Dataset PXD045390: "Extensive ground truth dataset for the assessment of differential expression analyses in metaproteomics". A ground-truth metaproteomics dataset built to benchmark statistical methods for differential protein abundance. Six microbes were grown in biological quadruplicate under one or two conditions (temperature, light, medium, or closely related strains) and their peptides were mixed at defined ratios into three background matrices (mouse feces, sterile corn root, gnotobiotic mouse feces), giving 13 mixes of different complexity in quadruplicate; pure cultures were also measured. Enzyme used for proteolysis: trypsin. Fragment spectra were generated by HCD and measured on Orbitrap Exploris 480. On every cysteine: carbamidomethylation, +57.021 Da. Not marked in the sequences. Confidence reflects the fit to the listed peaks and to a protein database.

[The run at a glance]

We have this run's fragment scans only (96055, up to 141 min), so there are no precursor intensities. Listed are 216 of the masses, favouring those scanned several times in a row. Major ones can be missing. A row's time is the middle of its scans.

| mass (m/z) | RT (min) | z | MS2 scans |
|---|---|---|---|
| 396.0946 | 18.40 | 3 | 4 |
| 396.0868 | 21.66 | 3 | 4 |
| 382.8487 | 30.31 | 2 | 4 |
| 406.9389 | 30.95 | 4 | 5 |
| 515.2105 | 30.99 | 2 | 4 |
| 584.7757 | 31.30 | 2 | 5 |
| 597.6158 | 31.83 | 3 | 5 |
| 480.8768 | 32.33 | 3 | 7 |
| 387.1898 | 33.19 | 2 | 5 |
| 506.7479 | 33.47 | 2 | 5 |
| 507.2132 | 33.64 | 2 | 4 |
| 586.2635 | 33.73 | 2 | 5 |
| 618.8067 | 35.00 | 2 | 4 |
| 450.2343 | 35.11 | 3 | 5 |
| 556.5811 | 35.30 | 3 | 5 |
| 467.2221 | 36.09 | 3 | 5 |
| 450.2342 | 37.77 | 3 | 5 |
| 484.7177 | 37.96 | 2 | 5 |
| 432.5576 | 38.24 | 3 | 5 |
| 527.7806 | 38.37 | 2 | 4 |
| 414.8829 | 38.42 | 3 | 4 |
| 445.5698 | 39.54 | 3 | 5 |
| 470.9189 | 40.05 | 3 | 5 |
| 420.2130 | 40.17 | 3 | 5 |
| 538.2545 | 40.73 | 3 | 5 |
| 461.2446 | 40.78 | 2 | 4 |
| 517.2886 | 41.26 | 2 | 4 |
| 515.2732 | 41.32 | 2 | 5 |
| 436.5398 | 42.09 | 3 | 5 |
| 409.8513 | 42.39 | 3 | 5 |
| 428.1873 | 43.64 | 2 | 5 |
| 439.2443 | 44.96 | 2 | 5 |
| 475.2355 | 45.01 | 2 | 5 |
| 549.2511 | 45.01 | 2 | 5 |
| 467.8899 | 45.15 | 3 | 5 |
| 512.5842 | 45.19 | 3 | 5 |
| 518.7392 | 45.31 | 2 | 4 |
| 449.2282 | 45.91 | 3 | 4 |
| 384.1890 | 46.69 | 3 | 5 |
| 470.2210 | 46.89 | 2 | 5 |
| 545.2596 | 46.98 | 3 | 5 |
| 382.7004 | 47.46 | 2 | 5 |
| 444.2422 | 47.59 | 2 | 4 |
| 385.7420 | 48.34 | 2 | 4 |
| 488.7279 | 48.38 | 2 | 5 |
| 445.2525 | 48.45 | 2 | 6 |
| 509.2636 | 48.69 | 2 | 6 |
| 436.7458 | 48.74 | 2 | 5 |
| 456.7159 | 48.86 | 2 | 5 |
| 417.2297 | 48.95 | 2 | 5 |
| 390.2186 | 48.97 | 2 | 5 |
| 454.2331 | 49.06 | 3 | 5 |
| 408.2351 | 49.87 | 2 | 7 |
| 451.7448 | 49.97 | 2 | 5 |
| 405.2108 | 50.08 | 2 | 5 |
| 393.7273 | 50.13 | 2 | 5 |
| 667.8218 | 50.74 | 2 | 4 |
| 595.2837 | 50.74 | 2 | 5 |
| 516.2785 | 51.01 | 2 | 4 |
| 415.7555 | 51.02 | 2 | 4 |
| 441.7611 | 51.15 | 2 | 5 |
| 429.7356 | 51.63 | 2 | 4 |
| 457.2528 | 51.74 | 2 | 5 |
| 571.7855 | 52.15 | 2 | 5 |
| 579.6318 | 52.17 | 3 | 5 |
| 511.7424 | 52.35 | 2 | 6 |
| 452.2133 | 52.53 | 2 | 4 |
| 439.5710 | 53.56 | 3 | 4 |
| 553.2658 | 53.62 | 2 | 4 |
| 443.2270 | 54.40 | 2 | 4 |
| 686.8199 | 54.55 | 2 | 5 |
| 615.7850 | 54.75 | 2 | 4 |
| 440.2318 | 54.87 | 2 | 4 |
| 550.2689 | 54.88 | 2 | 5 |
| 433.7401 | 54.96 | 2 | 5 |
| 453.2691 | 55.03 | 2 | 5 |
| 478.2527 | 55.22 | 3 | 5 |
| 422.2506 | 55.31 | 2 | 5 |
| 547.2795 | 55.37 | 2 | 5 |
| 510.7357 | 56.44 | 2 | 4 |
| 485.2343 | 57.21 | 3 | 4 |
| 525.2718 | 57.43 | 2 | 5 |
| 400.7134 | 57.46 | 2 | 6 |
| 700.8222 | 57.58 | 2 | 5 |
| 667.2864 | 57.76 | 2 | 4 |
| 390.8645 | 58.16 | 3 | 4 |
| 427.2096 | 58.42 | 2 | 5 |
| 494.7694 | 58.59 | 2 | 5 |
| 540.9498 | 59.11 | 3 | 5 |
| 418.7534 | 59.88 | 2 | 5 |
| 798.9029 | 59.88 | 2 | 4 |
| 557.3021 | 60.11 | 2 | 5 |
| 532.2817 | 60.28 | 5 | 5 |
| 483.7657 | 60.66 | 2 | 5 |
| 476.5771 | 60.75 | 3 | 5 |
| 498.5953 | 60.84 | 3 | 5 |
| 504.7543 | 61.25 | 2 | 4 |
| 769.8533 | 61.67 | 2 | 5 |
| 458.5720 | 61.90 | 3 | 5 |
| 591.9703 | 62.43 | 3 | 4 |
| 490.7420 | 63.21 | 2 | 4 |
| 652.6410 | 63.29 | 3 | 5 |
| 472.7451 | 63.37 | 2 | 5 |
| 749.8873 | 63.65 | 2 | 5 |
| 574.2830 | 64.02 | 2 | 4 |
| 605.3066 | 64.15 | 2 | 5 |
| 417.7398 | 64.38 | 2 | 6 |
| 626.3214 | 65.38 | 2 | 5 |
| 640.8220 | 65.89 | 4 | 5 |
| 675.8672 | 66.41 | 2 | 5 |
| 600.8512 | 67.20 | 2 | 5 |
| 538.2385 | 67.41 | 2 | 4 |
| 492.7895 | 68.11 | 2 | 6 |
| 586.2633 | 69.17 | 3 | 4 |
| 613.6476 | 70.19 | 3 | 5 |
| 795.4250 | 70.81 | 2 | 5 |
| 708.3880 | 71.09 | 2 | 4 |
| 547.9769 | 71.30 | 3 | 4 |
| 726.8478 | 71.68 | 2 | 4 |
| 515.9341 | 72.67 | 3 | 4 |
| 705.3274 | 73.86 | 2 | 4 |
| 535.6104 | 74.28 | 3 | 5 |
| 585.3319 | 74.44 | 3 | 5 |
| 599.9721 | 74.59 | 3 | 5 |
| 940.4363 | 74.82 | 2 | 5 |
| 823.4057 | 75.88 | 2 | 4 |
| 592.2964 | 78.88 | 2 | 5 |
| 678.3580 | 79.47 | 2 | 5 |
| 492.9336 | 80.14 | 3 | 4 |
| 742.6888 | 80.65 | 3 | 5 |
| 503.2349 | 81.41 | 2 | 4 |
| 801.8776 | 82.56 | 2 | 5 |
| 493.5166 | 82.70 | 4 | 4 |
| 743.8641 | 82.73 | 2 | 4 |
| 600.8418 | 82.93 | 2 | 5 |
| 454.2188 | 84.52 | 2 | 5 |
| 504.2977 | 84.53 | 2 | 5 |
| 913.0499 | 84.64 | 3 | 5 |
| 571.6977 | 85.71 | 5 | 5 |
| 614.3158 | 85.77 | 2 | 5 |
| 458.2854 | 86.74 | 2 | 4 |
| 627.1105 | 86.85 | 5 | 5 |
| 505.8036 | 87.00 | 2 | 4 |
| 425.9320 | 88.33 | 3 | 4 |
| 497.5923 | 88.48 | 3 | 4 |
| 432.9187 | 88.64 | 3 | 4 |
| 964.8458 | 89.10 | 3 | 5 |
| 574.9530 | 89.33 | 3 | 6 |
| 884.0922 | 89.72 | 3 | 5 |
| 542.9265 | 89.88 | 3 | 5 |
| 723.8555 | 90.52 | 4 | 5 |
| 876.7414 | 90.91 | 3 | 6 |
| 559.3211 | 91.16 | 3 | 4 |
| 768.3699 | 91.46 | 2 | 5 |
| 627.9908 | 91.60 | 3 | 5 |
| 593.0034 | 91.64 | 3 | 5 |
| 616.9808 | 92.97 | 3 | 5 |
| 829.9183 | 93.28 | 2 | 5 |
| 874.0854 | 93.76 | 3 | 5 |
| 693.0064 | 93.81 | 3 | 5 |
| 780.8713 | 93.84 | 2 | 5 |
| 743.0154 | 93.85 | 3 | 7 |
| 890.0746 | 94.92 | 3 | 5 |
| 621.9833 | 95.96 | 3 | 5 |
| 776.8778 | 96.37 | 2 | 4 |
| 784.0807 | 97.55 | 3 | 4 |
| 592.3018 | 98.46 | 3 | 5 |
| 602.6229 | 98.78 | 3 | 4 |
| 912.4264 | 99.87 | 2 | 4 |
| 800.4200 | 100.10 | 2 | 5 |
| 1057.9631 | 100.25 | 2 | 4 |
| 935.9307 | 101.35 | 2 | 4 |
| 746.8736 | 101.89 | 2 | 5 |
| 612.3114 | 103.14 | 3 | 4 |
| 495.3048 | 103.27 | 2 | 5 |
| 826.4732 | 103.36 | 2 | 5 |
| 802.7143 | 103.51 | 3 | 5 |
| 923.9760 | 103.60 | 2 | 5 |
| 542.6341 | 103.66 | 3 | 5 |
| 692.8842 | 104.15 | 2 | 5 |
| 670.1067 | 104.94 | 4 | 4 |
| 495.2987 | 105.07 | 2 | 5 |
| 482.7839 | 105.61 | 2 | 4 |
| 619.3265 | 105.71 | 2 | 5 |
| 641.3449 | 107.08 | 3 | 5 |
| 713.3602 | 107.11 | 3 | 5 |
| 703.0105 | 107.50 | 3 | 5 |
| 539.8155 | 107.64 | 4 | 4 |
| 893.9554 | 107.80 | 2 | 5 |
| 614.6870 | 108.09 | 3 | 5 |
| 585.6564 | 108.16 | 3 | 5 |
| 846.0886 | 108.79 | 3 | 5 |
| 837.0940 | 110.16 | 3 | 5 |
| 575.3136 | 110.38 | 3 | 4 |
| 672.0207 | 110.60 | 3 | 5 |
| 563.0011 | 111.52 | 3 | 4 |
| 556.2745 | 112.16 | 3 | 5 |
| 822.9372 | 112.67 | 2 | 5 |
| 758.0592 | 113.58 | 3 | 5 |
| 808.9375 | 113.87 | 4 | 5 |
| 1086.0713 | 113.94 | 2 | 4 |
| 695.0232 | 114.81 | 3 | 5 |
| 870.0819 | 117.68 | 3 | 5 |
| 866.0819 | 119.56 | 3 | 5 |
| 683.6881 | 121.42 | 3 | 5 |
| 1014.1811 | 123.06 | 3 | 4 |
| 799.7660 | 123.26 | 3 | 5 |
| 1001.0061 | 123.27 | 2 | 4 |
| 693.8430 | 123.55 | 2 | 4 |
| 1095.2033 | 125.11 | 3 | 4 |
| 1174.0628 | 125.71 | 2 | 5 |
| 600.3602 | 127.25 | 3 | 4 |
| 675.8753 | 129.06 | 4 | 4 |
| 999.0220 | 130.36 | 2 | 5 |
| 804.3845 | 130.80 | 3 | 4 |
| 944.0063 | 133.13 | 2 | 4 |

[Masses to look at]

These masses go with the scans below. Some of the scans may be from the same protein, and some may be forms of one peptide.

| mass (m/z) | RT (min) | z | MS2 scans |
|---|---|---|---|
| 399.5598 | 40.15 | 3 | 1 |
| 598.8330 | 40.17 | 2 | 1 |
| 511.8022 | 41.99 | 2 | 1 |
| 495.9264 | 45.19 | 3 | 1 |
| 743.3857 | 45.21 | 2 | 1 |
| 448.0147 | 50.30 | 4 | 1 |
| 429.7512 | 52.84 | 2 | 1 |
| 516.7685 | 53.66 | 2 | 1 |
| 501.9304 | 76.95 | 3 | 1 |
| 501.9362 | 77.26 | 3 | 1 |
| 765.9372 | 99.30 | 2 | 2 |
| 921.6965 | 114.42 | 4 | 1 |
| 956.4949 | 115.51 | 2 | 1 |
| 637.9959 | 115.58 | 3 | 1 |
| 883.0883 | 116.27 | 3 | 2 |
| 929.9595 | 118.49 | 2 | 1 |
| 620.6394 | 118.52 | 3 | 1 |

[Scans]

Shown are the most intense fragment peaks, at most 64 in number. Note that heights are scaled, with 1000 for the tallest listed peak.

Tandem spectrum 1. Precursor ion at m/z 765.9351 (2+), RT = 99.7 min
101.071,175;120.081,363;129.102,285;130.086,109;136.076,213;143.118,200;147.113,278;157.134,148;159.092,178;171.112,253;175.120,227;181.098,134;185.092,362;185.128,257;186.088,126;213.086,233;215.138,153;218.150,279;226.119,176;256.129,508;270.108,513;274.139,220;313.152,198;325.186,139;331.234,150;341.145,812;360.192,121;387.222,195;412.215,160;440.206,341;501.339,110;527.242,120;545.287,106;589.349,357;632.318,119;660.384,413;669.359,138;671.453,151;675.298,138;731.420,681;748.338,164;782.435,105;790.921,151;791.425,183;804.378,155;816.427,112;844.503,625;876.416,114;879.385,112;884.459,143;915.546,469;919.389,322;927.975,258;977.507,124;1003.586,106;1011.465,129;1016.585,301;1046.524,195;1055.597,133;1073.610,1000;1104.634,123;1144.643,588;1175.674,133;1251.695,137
First choice: TTALAGTALAAPAFVR
Estimated probability: 99%
What each peak is: y1 = 175.120; y5 = 589.349; y6 = 660.384; y7 = 731.420; y8 = 844.503; y9 = 915.546; y10 = 1016.585; y11 = 1073.610; y12 = 1144.643; b3 = 274.139; b4 = 387.222; y11-H2O = 1055.597; b2-H2O = 185.092; b3-H2O = 256.129; b8-H2O = 669.359; b9-H2O = 782.435; int. AL-CO = 157.134; int. AL = 185.128; imm. F = 120.081
Further peaks fit a co-eluting peptide: DPGAVSWGGGSAGGTDHIAVGLIAK (3+), giving y1 = 147.113; b2 = 213.086; y2 = 218.150; b3 = 270.108; y3 = 331.234; b4 = 341.145; y5 = 501.339; b6 = 527.242

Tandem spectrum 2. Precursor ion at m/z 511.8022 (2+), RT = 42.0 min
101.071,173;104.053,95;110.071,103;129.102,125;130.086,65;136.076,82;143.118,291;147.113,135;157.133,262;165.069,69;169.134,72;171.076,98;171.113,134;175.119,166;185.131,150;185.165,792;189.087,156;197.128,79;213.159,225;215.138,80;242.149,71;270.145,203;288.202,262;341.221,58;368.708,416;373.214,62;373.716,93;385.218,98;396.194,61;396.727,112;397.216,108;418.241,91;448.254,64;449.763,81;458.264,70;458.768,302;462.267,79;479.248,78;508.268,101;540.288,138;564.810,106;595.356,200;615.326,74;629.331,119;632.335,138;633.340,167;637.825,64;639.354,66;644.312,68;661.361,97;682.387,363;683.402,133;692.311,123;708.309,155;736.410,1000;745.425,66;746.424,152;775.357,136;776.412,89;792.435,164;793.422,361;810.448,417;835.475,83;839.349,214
First choice: VIQSPLHTK
Estimated probability: 99%
What each peak is: y1 = 147.113; y3 = 385.218; y5 = 595.356; y6 = 682.387; y7 = 810.448; y8²⁺ = 462.267; b2 = 213.159; b3 = 341.221; y1-H2O = 129.102; y1-NH3 = 130.086; y7-H2O = 792.435; y7-NH3 = 793.422; y7-NH3²⁺ = 397.216; a2 = 185.165; imm. Q = 101.071; imm. H = 110.071
Further peaks fit a co-eluting peptide: STVPVHDIR (2+), giving y1 = 175.119; b2 = 189.087; y2 = 288.202; y4 = 540.288; y5 = 639.354; y6 = 736.410; y7 = 835.475

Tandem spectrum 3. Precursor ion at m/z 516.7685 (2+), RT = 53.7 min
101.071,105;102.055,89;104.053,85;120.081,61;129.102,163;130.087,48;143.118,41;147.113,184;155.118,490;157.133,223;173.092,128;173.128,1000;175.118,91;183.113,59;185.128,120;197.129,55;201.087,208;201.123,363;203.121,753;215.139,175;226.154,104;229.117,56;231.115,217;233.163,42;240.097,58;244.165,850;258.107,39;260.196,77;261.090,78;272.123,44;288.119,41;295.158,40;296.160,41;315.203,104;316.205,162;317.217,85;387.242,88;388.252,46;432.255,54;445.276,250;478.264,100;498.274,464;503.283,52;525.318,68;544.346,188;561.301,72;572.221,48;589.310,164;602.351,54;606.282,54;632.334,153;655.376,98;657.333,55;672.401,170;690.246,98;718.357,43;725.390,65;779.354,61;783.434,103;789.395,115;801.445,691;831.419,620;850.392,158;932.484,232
First choice: TVGGDVGADLK as its M+1 isotope
Estimated probability: 90%
What each peak is: y1 = 147.113; y2 = 260.196; y5 = 503.283; y6 = 602.351; y9 = 831.419; b2 = 201.123; y1-H2O = 129.102; y1-NH3 = 130.087; b2-H2O = 183.113; a2 = 173.128; int. GDV = 272.123

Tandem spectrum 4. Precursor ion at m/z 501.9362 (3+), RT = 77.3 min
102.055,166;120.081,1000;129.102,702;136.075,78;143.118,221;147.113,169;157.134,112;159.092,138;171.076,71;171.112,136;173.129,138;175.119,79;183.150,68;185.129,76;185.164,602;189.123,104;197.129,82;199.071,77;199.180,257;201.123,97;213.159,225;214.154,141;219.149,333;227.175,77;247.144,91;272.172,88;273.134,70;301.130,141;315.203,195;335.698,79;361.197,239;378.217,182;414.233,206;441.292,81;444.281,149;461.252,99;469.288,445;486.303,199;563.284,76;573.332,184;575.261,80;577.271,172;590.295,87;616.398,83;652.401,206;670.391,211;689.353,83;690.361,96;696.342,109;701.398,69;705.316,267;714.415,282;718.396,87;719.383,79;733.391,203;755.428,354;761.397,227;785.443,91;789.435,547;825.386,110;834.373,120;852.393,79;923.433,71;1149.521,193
First choice: LLKPEAFDEWQK
Estimated probability: 90%
What each peak is: y1 = 147.113; y3 = 461.252; y4 = 590.295; y5 = 705.316; y6 = 852.393; y7 = 923.433; y9 = 1149.521; y9²⁺ = 575.261; b2 = 227.175; b6 = 652.401; y1-H2O = 129.102; y6-H2O = 834.373; a2 = 199.180; imm. E = 102.055; imm. F = 120.081; imm. W = 159.092

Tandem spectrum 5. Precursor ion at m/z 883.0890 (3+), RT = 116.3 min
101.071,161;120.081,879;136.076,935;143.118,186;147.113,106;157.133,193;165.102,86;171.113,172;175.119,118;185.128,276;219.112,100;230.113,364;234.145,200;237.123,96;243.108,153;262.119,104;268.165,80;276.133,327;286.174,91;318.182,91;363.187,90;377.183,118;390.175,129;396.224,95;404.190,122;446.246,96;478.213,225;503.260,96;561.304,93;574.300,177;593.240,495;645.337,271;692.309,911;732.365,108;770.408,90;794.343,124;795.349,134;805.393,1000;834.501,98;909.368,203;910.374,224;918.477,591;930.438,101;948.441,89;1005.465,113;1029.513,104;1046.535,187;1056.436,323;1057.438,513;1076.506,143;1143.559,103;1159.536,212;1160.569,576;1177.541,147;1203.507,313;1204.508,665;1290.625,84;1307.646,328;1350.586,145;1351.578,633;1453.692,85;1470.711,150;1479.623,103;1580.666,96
First choice: AVFQQASSEGATYFNQLIVDDESK
Estimated probability: 99%
What each peak is: y1 = 147.113; y2 = 234.145; y3 = 363.187; y4 = 478.213; y5 = 593.240; y6 = 692.309; y7 = 805.393; y8 = 918.477; y9 = 1046.535; y10 = 1160.569; y11 = 1307.646; y12 = 1470.711; b2 = 171.113; b3 = 318.182; b5 = 574.300; b6 = 645.337; b7 = 732.365; b9 = 948.441; b10 = 1005.465; b11 = 1076.506; b12 = 1177.541; y9-NH3 = 1029.513; y10-NH3 = 1143.559; y11-NH3 = 1290.625; y12-NH3 = 1453.692; b9-H2O = 930.438; b12-H2O = 1159.536; a2 = 143.118; int. GAT = 230.113; int. NQ = 243.108; int. FN = 262.119; int. FQ = 276.133; int. FNQ = 390.175; int. FQQ = 404.190; int. VFQQ = 503.260; imm. Q = 101.071; imm. F = 120.081; imm. Y = 136.076
Further peaks fit a co-eluting peptide: ALTQFFFDNDNFER (2+), giving y1 = 175.119; b2 = 185.128; b3 = 286.174; b5 = 561.304; y6 = 794.343; y7 = 909.368; y8 = 1056.436; y9 = 1203.507

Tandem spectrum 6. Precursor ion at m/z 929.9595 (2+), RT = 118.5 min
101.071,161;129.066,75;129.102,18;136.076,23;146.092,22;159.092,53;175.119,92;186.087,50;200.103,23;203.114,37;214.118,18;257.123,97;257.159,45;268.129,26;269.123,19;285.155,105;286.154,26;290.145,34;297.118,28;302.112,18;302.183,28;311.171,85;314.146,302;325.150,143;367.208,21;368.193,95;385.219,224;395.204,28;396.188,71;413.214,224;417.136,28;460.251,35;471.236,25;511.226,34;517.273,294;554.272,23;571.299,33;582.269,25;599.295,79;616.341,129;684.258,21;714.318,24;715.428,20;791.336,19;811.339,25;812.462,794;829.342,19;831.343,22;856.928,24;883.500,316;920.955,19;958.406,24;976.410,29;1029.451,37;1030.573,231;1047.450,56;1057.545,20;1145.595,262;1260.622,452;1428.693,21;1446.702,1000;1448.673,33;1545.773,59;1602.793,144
First choice: GAQGVWDDFAPVVGGIDR
Estimated probability: 99%
What each peak is: y1 = 175.119; y2 = 290.145; y4 = 460.251; y5 = 517.273; y6 = 616.341; y8 = 812.462; y9 = 883.500; y10 = 1030.573; y11 = 1145.595; y12 = 1260.622; y13 = 1446.702; y14 = 1545.773; y15 = 1602.793; b2 = 129.066; b3 = 257.123; b4 = 314.146; b5 = 413.214; b6 = 599.295; b7 = 714.318; b8 = 829.342; b9 = 976.410; b10 = 1047.450; y3-H2O = 385.219; y13-H2O = 1428.693; y16-H2O²⁺ = 856.928; b4-NH3 = 297.118; b5-H2O = 395.204; b5-NH3 = 396.188; b6-NH3 = 582.269; b8-H2O = 811.339; b9-H2O = 958.406; b10-H2O = 1029.451; a2 = 101.071; a6 = 571.299; parent-H2O²⁺ = 920.955; int. QG = 186.087; int. AQ = 200.103; int. VGG = 214.118; int. QGV = 285.155; int. VW = 286.154; int. WD = 302.112; int. QGVW = 471.236; imm. W = 159.092

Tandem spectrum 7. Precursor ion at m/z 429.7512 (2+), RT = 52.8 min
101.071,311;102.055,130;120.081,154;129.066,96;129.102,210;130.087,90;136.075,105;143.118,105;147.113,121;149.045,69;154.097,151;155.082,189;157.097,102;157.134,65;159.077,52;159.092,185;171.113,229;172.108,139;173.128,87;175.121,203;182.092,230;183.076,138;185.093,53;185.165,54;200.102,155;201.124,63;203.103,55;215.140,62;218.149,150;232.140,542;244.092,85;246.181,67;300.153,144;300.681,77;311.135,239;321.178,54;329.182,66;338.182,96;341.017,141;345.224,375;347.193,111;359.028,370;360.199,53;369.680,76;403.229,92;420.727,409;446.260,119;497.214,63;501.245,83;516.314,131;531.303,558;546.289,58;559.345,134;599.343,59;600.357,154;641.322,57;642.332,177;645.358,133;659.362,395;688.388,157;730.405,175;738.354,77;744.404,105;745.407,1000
First choice: IGELVEAK
Estimated probability: 99%
What each peak is: y1 = 147.113; y2 = 218.149; y3 = 347.193; y4 = 446.260; y5 = 559.345; y6 = 688.388; y7 = 745.407; b2 = 171.113; b3 = 300.153; y1-H2O = 129.102; y1-NH3 = 130.087; y2-NH3 = 201.124; y3-H2O = 329.182; a2 = 143.118; imm. E = 102.055

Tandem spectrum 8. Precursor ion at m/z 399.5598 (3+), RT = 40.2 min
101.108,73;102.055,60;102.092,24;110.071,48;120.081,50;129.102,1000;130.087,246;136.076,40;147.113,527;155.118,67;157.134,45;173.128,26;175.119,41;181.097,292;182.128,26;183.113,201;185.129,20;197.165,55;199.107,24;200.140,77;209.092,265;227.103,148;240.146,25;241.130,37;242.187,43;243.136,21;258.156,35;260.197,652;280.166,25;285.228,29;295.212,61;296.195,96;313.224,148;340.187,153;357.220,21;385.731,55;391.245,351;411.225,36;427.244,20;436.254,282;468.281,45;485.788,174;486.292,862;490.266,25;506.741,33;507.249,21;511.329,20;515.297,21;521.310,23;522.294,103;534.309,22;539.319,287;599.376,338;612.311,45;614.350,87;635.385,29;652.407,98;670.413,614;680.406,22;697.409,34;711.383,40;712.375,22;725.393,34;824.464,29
First choice: EPVTRPEQLK
Estimated probability: 99%
What each peak is: y1 = 147.113; y2 = 260.197; y5 = 614.350; y6²⁺ = 385.731; y7²⁺ = 436.254; y8²⁺ = 485.788; y9²⁺ = 534.309; b2 = 227.103; y1-H2O = 129.102; y1-NH3 = 130.087; y2-H2O = 242.187; y7-H2O²⁺ = 427.244; b2-H2O = 209.092; a1 = 102.055; a2 = 199.107; imm. K = 101.108
Further peaks fit a co-eluting peptide: KAIPELK (2+), giving b2 = 200.140; b3 = 313.224; y4 = 486.292; b5 = 539.319; y5 = 599.376; b6 = 652.407; y6 = 670.413

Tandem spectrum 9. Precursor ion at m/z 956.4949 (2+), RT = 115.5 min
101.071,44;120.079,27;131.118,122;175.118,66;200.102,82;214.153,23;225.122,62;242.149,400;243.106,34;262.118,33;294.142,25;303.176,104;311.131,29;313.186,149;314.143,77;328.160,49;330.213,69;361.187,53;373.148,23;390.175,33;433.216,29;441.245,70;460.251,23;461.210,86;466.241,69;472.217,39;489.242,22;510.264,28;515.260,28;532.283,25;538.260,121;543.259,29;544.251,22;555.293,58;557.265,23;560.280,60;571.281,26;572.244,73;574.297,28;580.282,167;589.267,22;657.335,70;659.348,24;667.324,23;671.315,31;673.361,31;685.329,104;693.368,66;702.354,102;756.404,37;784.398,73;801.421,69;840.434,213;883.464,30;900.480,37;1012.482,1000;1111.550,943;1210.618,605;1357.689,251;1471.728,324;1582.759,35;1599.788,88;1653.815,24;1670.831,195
First choice: LQAQNFVVGDFINYGAR
Estimated probability: 99%
What each peak is: y1 = 175.118; y3 = 303.176; y4 = 466.241; y5 = 580.282; y6 = 693.368; y7 = 840.434; y9 = 1012.482; y10 = 1111.550; y11 = 1210.618; y12 = 1357.689; y13 = 1471.728; y14 = 1599.788; y15 = 1670.831; b2 = 242.149; b3 = 313.186; b4 = 441.245; b6 = 702.354; b7 = 801.421; y14-NH3 = 1582.759; b2-NH3 = 225.122; b5-NH3 = 538.260; b6-NH3 = 685.329; b7-NH3 = 784.398; b8-NH3 = 883.464; a2 = 214.153; int. QA = 200.102; int. QN = 243.106; int. NF = 262.118; int. AQN = 314.143; int. QAQ = 328.160; int. NFV = 361.187; int. QNF = 390.175; int. NFVV = 460.251; int. AQNF = 461.210; int. QNFV = 489.242; imm. Q = 101.071; imm. F = 120.079

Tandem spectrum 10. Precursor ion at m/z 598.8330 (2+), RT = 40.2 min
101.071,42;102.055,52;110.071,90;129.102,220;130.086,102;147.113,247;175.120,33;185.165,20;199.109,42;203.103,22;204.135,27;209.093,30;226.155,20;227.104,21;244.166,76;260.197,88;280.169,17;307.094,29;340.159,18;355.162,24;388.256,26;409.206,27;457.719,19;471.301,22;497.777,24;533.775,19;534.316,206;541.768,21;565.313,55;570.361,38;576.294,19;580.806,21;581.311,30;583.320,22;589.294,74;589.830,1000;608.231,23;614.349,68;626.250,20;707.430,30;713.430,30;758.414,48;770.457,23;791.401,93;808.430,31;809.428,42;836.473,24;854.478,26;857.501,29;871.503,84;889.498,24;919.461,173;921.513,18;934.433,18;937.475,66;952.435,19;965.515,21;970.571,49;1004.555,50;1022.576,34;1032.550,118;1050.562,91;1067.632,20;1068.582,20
Same neutral mass as scan 8, at another charge and at about the same time. Recurring here: scan 8's b2, y1, y2, y5 and y9²⁺.
First choice: EPVTRPEQLK
Estimated probability: 99%
What each peak is: y1 = 147.113; y2 = 260.197; y3 = 388.256; y5 = 614.349; y6 = 770.457; y7 = 871.503; y8 = 970.571; y9 = 1067.632; y9²⁺ = 534.316; b2 = 227.104; b5 = 583.320; b7 = 809.428; b8 = 937.475; b9 = 1050.562; y1-H2O = 129.102; y1-NH3 = 130.086; y7-NH3 = 854.478; b2-H2O = 209.093; b4-H2O = 409.206; b5-H2O = 565.313; b7-H2O = 791.401; b8-H2O = 919.461; b9-H2O = 1032.550; a1 = 102.055; a2 = 199.109; parent-H2O²⁺ = 589.830; int. PEQ = 355.162; imm. Q = 101.071

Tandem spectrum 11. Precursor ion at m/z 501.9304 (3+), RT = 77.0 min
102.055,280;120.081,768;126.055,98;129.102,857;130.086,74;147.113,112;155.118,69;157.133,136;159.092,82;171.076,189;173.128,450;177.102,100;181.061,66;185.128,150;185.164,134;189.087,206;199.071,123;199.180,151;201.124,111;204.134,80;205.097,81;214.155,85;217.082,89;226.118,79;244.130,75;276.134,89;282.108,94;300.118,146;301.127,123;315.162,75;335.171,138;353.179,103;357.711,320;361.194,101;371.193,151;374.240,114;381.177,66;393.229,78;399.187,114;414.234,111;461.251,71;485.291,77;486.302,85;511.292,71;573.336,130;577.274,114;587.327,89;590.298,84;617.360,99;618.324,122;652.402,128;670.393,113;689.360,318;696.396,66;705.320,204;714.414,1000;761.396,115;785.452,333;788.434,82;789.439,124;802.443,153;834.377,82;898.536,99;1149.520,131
The same precursor as scan 4 and at about the same time. The peaks in common include scan 4's b6, y1, y3, y4, y5 and y9.
First choice: LLKPEAFDEWQK
Estimated probability: 99%
What each peak is: y1 = 147.113; y3 = 461.251; y4 = 590.298; y5 = 705.320; y9 = 1149.520; b6 = 652.402; y1-H2O = 129.102; y1-NH3 = 130.086; y6-H2O = 834.377; a2 = 199.180; imm. E = 102.055; imm. F = 120.081; imm. W = 159.092

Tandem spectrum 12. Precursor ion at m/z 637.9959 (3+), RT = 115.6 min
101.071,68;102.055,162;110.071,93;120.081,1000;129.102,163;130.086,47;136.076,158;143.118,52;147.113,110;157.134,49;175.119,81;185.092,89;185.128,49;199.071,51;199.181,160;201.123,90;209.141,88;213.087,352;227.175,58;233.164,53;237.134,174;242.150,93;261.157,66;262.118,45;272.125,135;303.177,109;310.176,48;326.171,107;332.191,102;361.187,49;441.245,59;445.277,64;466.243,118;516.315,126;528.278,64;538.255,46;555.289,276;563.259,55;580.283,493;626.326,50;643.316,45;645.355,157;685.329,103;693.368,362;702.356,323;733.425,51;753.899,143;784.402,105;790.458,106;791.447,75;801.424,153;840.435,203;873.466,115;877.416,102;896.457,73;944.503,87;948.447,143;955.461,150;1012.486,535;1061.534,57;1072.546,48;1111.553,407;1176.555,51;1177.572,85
The same neutral mass as scan 9, at another charge and at about the same time. The peaks in common include scan 9's y1, y3, y4, y5, y6, y7, y9 and y10.
First choice: LQAQNFVVGDFINYGAR
Estimated probability: 99%
What each peak is: y1 = 175.119; y3 = 303.177; y4 = 466.243; y5 = 580.283; y6 = 693.368; y7 = 840.435; y8 = 955.461; y9 = 1012.486; y10 = 1111.553; b2 = 242.150; b4 = 441.245; b5 = 555.289; b6 = 702.356; b7 = 801.424; b10 = 1072.546; y5-NH3 = 563.259; b6-NH3 = 685.329; b7-NH3 = 784.402; int. NF = 262.118; int. VGD = 272.125; int. NFV = 361.187; imm. Q = 101.071; imm. F = 120.081; imm. Y = 136.076
Further peaks fit a co-eluting peptide: HVFLEKPPGATLSEVADLEALANK (4+), giving y1 = 147.113; b2 = 237.134; y2 = 261.157; y3 = 332.191; y4 = 445.277; y5 = 516.315; b5 = 626.326; y6 = 645.355; y8 = 873.466; y9 = 944.503

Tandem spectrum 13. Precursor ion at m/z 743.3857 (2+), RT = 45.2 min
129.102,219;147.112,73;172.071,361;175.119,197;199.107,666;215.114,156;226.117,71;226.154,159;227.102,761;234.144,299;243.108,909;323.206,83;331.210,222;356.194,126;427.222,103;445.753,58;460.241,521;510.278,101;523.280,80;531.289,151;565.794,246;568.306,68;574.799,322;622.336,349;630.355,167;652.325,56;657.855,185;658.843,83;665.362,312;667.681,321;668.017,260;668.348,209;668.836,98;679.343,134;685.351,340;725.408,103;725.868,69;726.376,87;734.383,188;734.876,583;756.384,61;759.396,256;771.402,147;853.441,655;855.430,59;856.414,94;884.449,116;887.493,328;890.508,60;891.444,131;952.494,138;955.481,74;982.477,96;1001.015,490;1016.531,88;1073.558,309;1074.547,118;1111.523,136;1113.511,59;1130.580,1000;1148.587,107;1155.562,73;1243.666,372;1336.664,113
First choice: NGALGGEKEVAEGVR
Estimated probability: 99%
What each peak is: y1 = 175.119; y3 = 331.210; y5 = 531.289; y6 = 630.355; y7 = 759.396; y8 = 887.493; y9 = 1016.531; y10 = 1073.558; y11 = 1130.580; y11²⁺ = 565.794; y12 = 1243.666; y12²⁺ = 622.336; y13²⁺ = 657.855; b2 = 172.071; b3 = 243.108; b4 = 356.194; b9 = 856.414; b10 = 955.481; b12 = 1155.562; a3 = 215.114; parent-H2O²⁺ = 734.383; parent-NH3²⁺ = 734.876

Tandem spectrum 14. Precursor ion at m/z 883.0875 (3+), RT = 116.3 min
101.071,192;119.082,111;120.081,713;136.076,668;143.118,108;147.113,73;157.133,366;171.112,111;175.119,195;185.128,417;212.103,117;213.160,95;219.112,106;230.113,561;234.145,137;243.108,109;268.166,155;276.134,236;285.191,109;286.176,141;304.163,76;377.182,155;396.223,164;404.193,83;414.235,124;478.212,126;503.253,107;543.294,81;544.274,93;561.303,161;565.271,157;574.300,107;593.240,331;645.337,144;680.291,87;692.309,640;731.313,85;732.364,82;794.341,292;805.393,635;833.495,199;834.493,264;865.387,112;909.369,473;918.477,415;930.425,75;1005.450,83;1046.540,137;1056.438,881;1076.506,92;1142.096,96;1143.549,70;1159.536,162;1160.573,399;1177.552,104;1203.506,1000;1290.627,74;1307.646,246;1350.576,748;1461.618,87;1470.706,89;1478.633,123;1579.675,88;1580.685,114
The same precursor as scan 5 and at about the same time. Shared peaks include scan 5's y5, y6, y7, y8, y9, y10, y11 and y12.
First choice: AVFQQASSEGATYFNQLIVDDESK
Estimated probability: 99%
What each peak is: y1 = 147.113; y2 = 234.145; y4 = 478.212; y5 = 593.240; y6 = 692.309; y7 = 805.393; y8 = 918.477; y9 = 1046.540; y10 = 1160.573; y11 = 1307.646; y12 = 1470.706; b2 = 171.112; b5 = 574.300; b6 = 645.337; b7 = 732.364; b10 = 1005.450; b11 = 1076.506; b12 = 1177.552; y10-NH3 = 1143.549; y11-NH3 = 1290.627; b9-H2O = 930.425; b12-H2O = 1159.536; a2 = 143.118; int. GAT-H2O = 212.103; int. GAT = 230.113; int. FQQ = 404.193; imm. Q = 101.071; imm. F = 120.081; imm. Y = 136.076
Further peaks fit a co-eluting peptide: ALTQFFFDNDNFER (2+), giving y1 = 175.119; b2 = 185.128; b3 = 286.176; y2 = 304.163; b4 = 414.235; b5 = 561.303; y4 = 565.271; y6 = 794.341; y7 = 909.369; y8 = 1056.438; y9 = 1203.506; y10 = 1350.576; y11 = 1478.633; y12 = 1579.675

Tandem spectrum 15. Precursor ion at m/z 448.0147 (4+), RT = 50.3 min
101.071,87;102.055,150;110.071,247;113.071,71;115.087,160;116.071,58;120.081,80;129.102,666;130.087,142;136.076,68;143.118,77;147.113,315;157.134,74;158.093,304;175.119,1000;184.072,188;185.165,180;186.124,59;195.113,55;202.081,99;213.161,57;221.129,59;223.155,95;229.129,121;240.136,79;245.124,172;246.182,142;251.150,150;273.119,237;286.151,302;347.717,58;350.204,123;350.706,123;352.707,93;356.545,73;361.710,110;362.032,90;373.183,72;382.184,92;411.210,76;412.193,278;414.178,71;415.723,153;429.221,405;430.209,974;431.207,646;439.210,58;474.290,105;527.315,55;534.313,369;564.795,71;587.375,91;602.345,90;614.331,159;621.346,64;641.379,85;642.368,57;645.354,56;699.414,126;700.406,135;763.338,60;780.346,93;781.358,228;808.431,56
First choice: HLLTKEPVTRPEQLK
Estimated probability: 40%
What each peak is: y1 = 147.113; y9²⁺ = 534.313; y9³⁺ = 356.545; b2 = 251.150; b6²⁺ = 361.710; y1-H2O = 129.102; y1-NH3 = 130.087; b6-H2O²⁺ = 352.707; a2 = 223.155; imm. Q = 101.071; imm. E = 102.055; imm. H = 110.071

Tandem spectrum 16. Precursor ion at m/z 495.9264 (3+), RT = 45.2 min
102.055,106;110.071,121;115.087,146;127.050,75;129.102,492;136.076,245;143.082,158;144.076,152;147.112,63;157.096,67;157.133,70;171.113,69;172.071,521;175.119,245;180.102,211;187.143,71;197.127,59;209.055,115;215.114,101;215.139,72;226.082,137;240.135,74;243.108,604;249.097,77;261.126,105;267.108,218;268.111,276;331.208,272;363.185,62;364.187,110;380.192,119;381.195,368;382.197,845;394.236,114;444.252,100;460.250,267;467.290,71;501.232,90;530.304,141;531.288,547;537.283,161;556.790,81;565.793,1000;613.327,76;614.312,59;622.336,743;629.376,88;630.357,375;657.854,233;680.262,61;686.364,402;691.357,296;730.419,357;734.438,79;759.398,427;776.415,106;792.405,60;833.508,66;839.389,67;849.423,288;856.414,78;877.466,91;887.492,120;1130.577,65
The same neutral mass as scan 13, at another charge and at about the same time. The peaks in common include that scan's y5, y6, y7, y8, y11, y11²⁺, y12²⁺ and y13²⁺.
First choice: NGALGGEKEVAEGVR
Estimated probability: 99%
What each peak is: y1 = 175.119; y3 = 331.208; y4 = 460.250; y5 = 531.288; y6 = 630.357; y7 = 759.398; y8 = 887.492; y8²⁺ = 444.252; y10²⁺ = 537.283; y11 = 1130.577; y11²⁺ = 565.793; y12²⁺ = 622.336; y13²⁺ = 657.854; y14²⁺ = 686.364; b2 = 172.071; b3 = 243.108; b8²⁺ = 364.187; b9 = 856.414; y6-NH3 = 613.327; y11-H2O²⁺ = 556.790; b3-NH3 = 226.082; b9-NH3 = 839.389; a2 = 144.076; a3 = 215.114; int. GV-CO = 129.102; int. GV = 157.096; int. LG = 171.113; imm. E = 102.055

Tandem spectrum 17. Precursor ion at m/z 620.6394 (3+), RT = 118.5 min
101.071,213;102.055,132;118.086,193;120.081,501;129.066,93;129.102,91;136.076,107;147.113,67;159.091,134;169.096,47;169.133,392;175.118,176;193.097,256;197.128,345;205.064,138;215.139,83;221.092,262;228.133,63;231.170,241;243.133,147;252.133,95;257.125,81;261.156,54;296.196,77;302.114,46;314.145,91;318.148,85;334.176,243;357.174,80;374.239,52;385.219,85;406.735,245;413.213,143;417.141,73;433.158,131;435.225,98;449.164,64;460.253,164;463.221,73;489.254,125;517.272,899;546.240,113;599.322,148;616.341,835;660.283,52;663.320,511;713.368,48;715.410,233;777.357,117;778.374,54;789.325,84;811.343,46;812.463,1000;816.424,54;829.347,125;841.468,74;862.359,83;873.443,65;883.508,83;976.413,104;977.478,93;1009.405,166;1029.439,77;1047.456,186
First choice: GAQGVWDDFAPVVGGIDR as its M+1 isotope
Estimated probability: 99%
What each peak is: y1 = 175.118; y4 = 460.253; y5 = 517.272; y6 = 616.341; y7 = 715.410; y8 = 812.463; y8²⁺ = 406.735; y9 = 883.508; b2 = 129.066; b3 = 257.125; b4 = 314.145; b5 = 413.213; b8 = 829.347; b9 = 976.413; b10 = 1047.456; y3-H2O = 385.219; b8-H2O = 811.343; b10-H2O = 1029.439; a2 = 101.071; int. AP = 169.096; int. PV-CO = 169.133; int. PV = 197.128; int. GGI = 228.133; int. PVV = 296.196; int. WD = 302.114; int. WDD = 417.141; int. DDFA = 449.164; imm. F = 120.081; imm. W = 159.091

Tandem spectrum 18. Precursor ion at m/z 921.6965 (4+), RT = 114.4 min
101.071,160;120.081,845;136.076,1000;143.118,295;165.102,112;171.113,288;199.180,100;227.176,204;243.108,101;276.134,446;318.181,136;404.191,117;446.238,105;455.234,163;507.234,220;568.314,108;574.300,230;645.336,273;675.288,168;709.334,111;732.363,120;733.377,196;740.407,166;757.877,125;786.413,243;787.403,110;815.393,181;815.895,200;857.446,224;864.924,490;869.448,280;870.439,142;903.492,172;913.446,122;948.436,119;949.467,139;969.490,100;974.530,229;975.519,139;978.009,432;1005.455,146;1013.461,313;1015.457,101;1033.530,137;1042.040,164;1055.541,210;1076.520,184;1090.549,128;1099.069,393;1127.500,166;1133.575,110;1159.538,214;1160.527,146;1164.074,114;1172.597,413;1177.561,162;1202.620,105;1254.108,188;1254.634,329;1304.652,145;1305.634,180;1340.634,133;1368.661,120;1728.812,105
Relative to scan 5, this peptide measures about 1036.51 Da heavier. Shared peaks include that scan's b3, b5, b6, b7, b9, b10, b11 and b12. Shifted by that mass: scan 5's y6 to 1728.812 (y17 here).
First choice: AVFQQASSEGATYFNQLIVDDESKSVETALGHGGK
Estimated probability: 99%
What each peak is: y5 = 455.234; y6 = 568.314; y8 = 740.407; y9 = 869.448; y11 = 1055.541; y15²⁺ = 757.877; y16²⁺ = 815.393; y17 = 1728.812; y17²⁺ = 864.924; y19²⁺ = 978.009; y20²⁺ = 1042.040; y21²⁺ = 1099.069; y22²⁺ = 1172.597; y23²⁺ = 1254.108; y24²⁺ = 1304.652; y26²⁺ = 1368.661; b2 = 171.113; b3 = 318.181; b4 = 446.238; b5 = 574.300; b6 = 645.336; b7 = 732.363; b9 = 948.436; b10 = 1005.455; b11 = 1076.520; b12 = 1177.561; b13 = 1340.634; y19-NH3²⁺ = 969.490; y20-NH3²⁺ = 1033.530; y21-NH3²⁺ = 1090.549; y22-NH3²⁺ = 1164.074; b12-H2O = 1159.538; b12-NH3 = 1160.527; a2 = 143.118; int. LI-CO = 199.180; int. LI = 227.176; int. NQ = 243.108; int. FQ = 276.134; int. FQQ = 404.191; imm. Q = 101.071; imm. F = 120.081; imm. Y = 136.076; y16²⁺ 13C = 815.895

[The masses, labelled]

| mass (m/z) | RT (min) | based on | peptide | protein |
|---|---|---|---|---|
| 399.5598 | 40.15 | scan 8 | EPVTRPEQLK | dctP |
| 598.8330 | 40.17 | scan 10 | EPVTRPEQLK | dctP |
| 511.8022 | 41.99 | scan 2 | VIQSPLHTK | dctP |
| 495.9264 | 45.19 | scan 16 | NGALGGEKEVAEGVR | dctP |
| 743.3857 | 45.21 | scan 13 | NGALGGEKEVAEGVR | dctP |
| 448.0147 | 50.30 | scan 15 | HLLTKEPVTRPEQLK (only a guess) | dctP, if the peptide is right |
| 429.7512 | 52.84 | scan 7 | IGELVEAK | dctP |
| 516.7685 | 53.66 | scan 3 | TVGGDVGADLK as its M+1 isotope | dctP |
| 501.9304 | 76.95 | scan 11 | LLKPEAFDEWQK | dctP |
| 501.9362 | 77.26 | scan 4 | LLKPEAFDEWQK | dctP |
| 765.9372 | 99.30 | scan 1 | TTALAGTALAAPAFVR | dctP |
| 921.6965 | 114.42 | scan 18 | AVFQQASSEGATYFNQLIVDDESKSVETALGHGGK | dctP |
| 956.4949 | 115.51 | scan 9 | LQAQNFVVGDFINYGAR | dctP |
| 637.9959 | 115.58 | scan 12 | LQAQNFVVGDFINYGAR | dctP |
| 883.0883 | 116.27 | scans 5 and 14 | AVFQQASSEGATYFNQLIVDDESK | dctP |
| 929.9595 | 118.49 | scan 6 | GAQGVWDDFAPVVGGIDR | dctP |
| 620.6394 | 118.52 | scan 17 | GAQGVWDDFAPVVGGIDR as its M+1 isotope | dctP |

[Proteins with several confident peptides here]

- Scans 1, 2, 3, 4, 5, 6, 7, 8, 9, 10, 11, 12, 13, 14, 16, 17 and 18: 11 peptides of C4-dicarboxylate-binding periplasmic protein (dctP, Q1MHR7, Rhizobium johnstonii). These scans cover residues 12-27, 55-62, 74-88, 127-137, 140-156, 162-171, 177-185 and 261-325 of its 332 residues. Scan 15 may belong here too.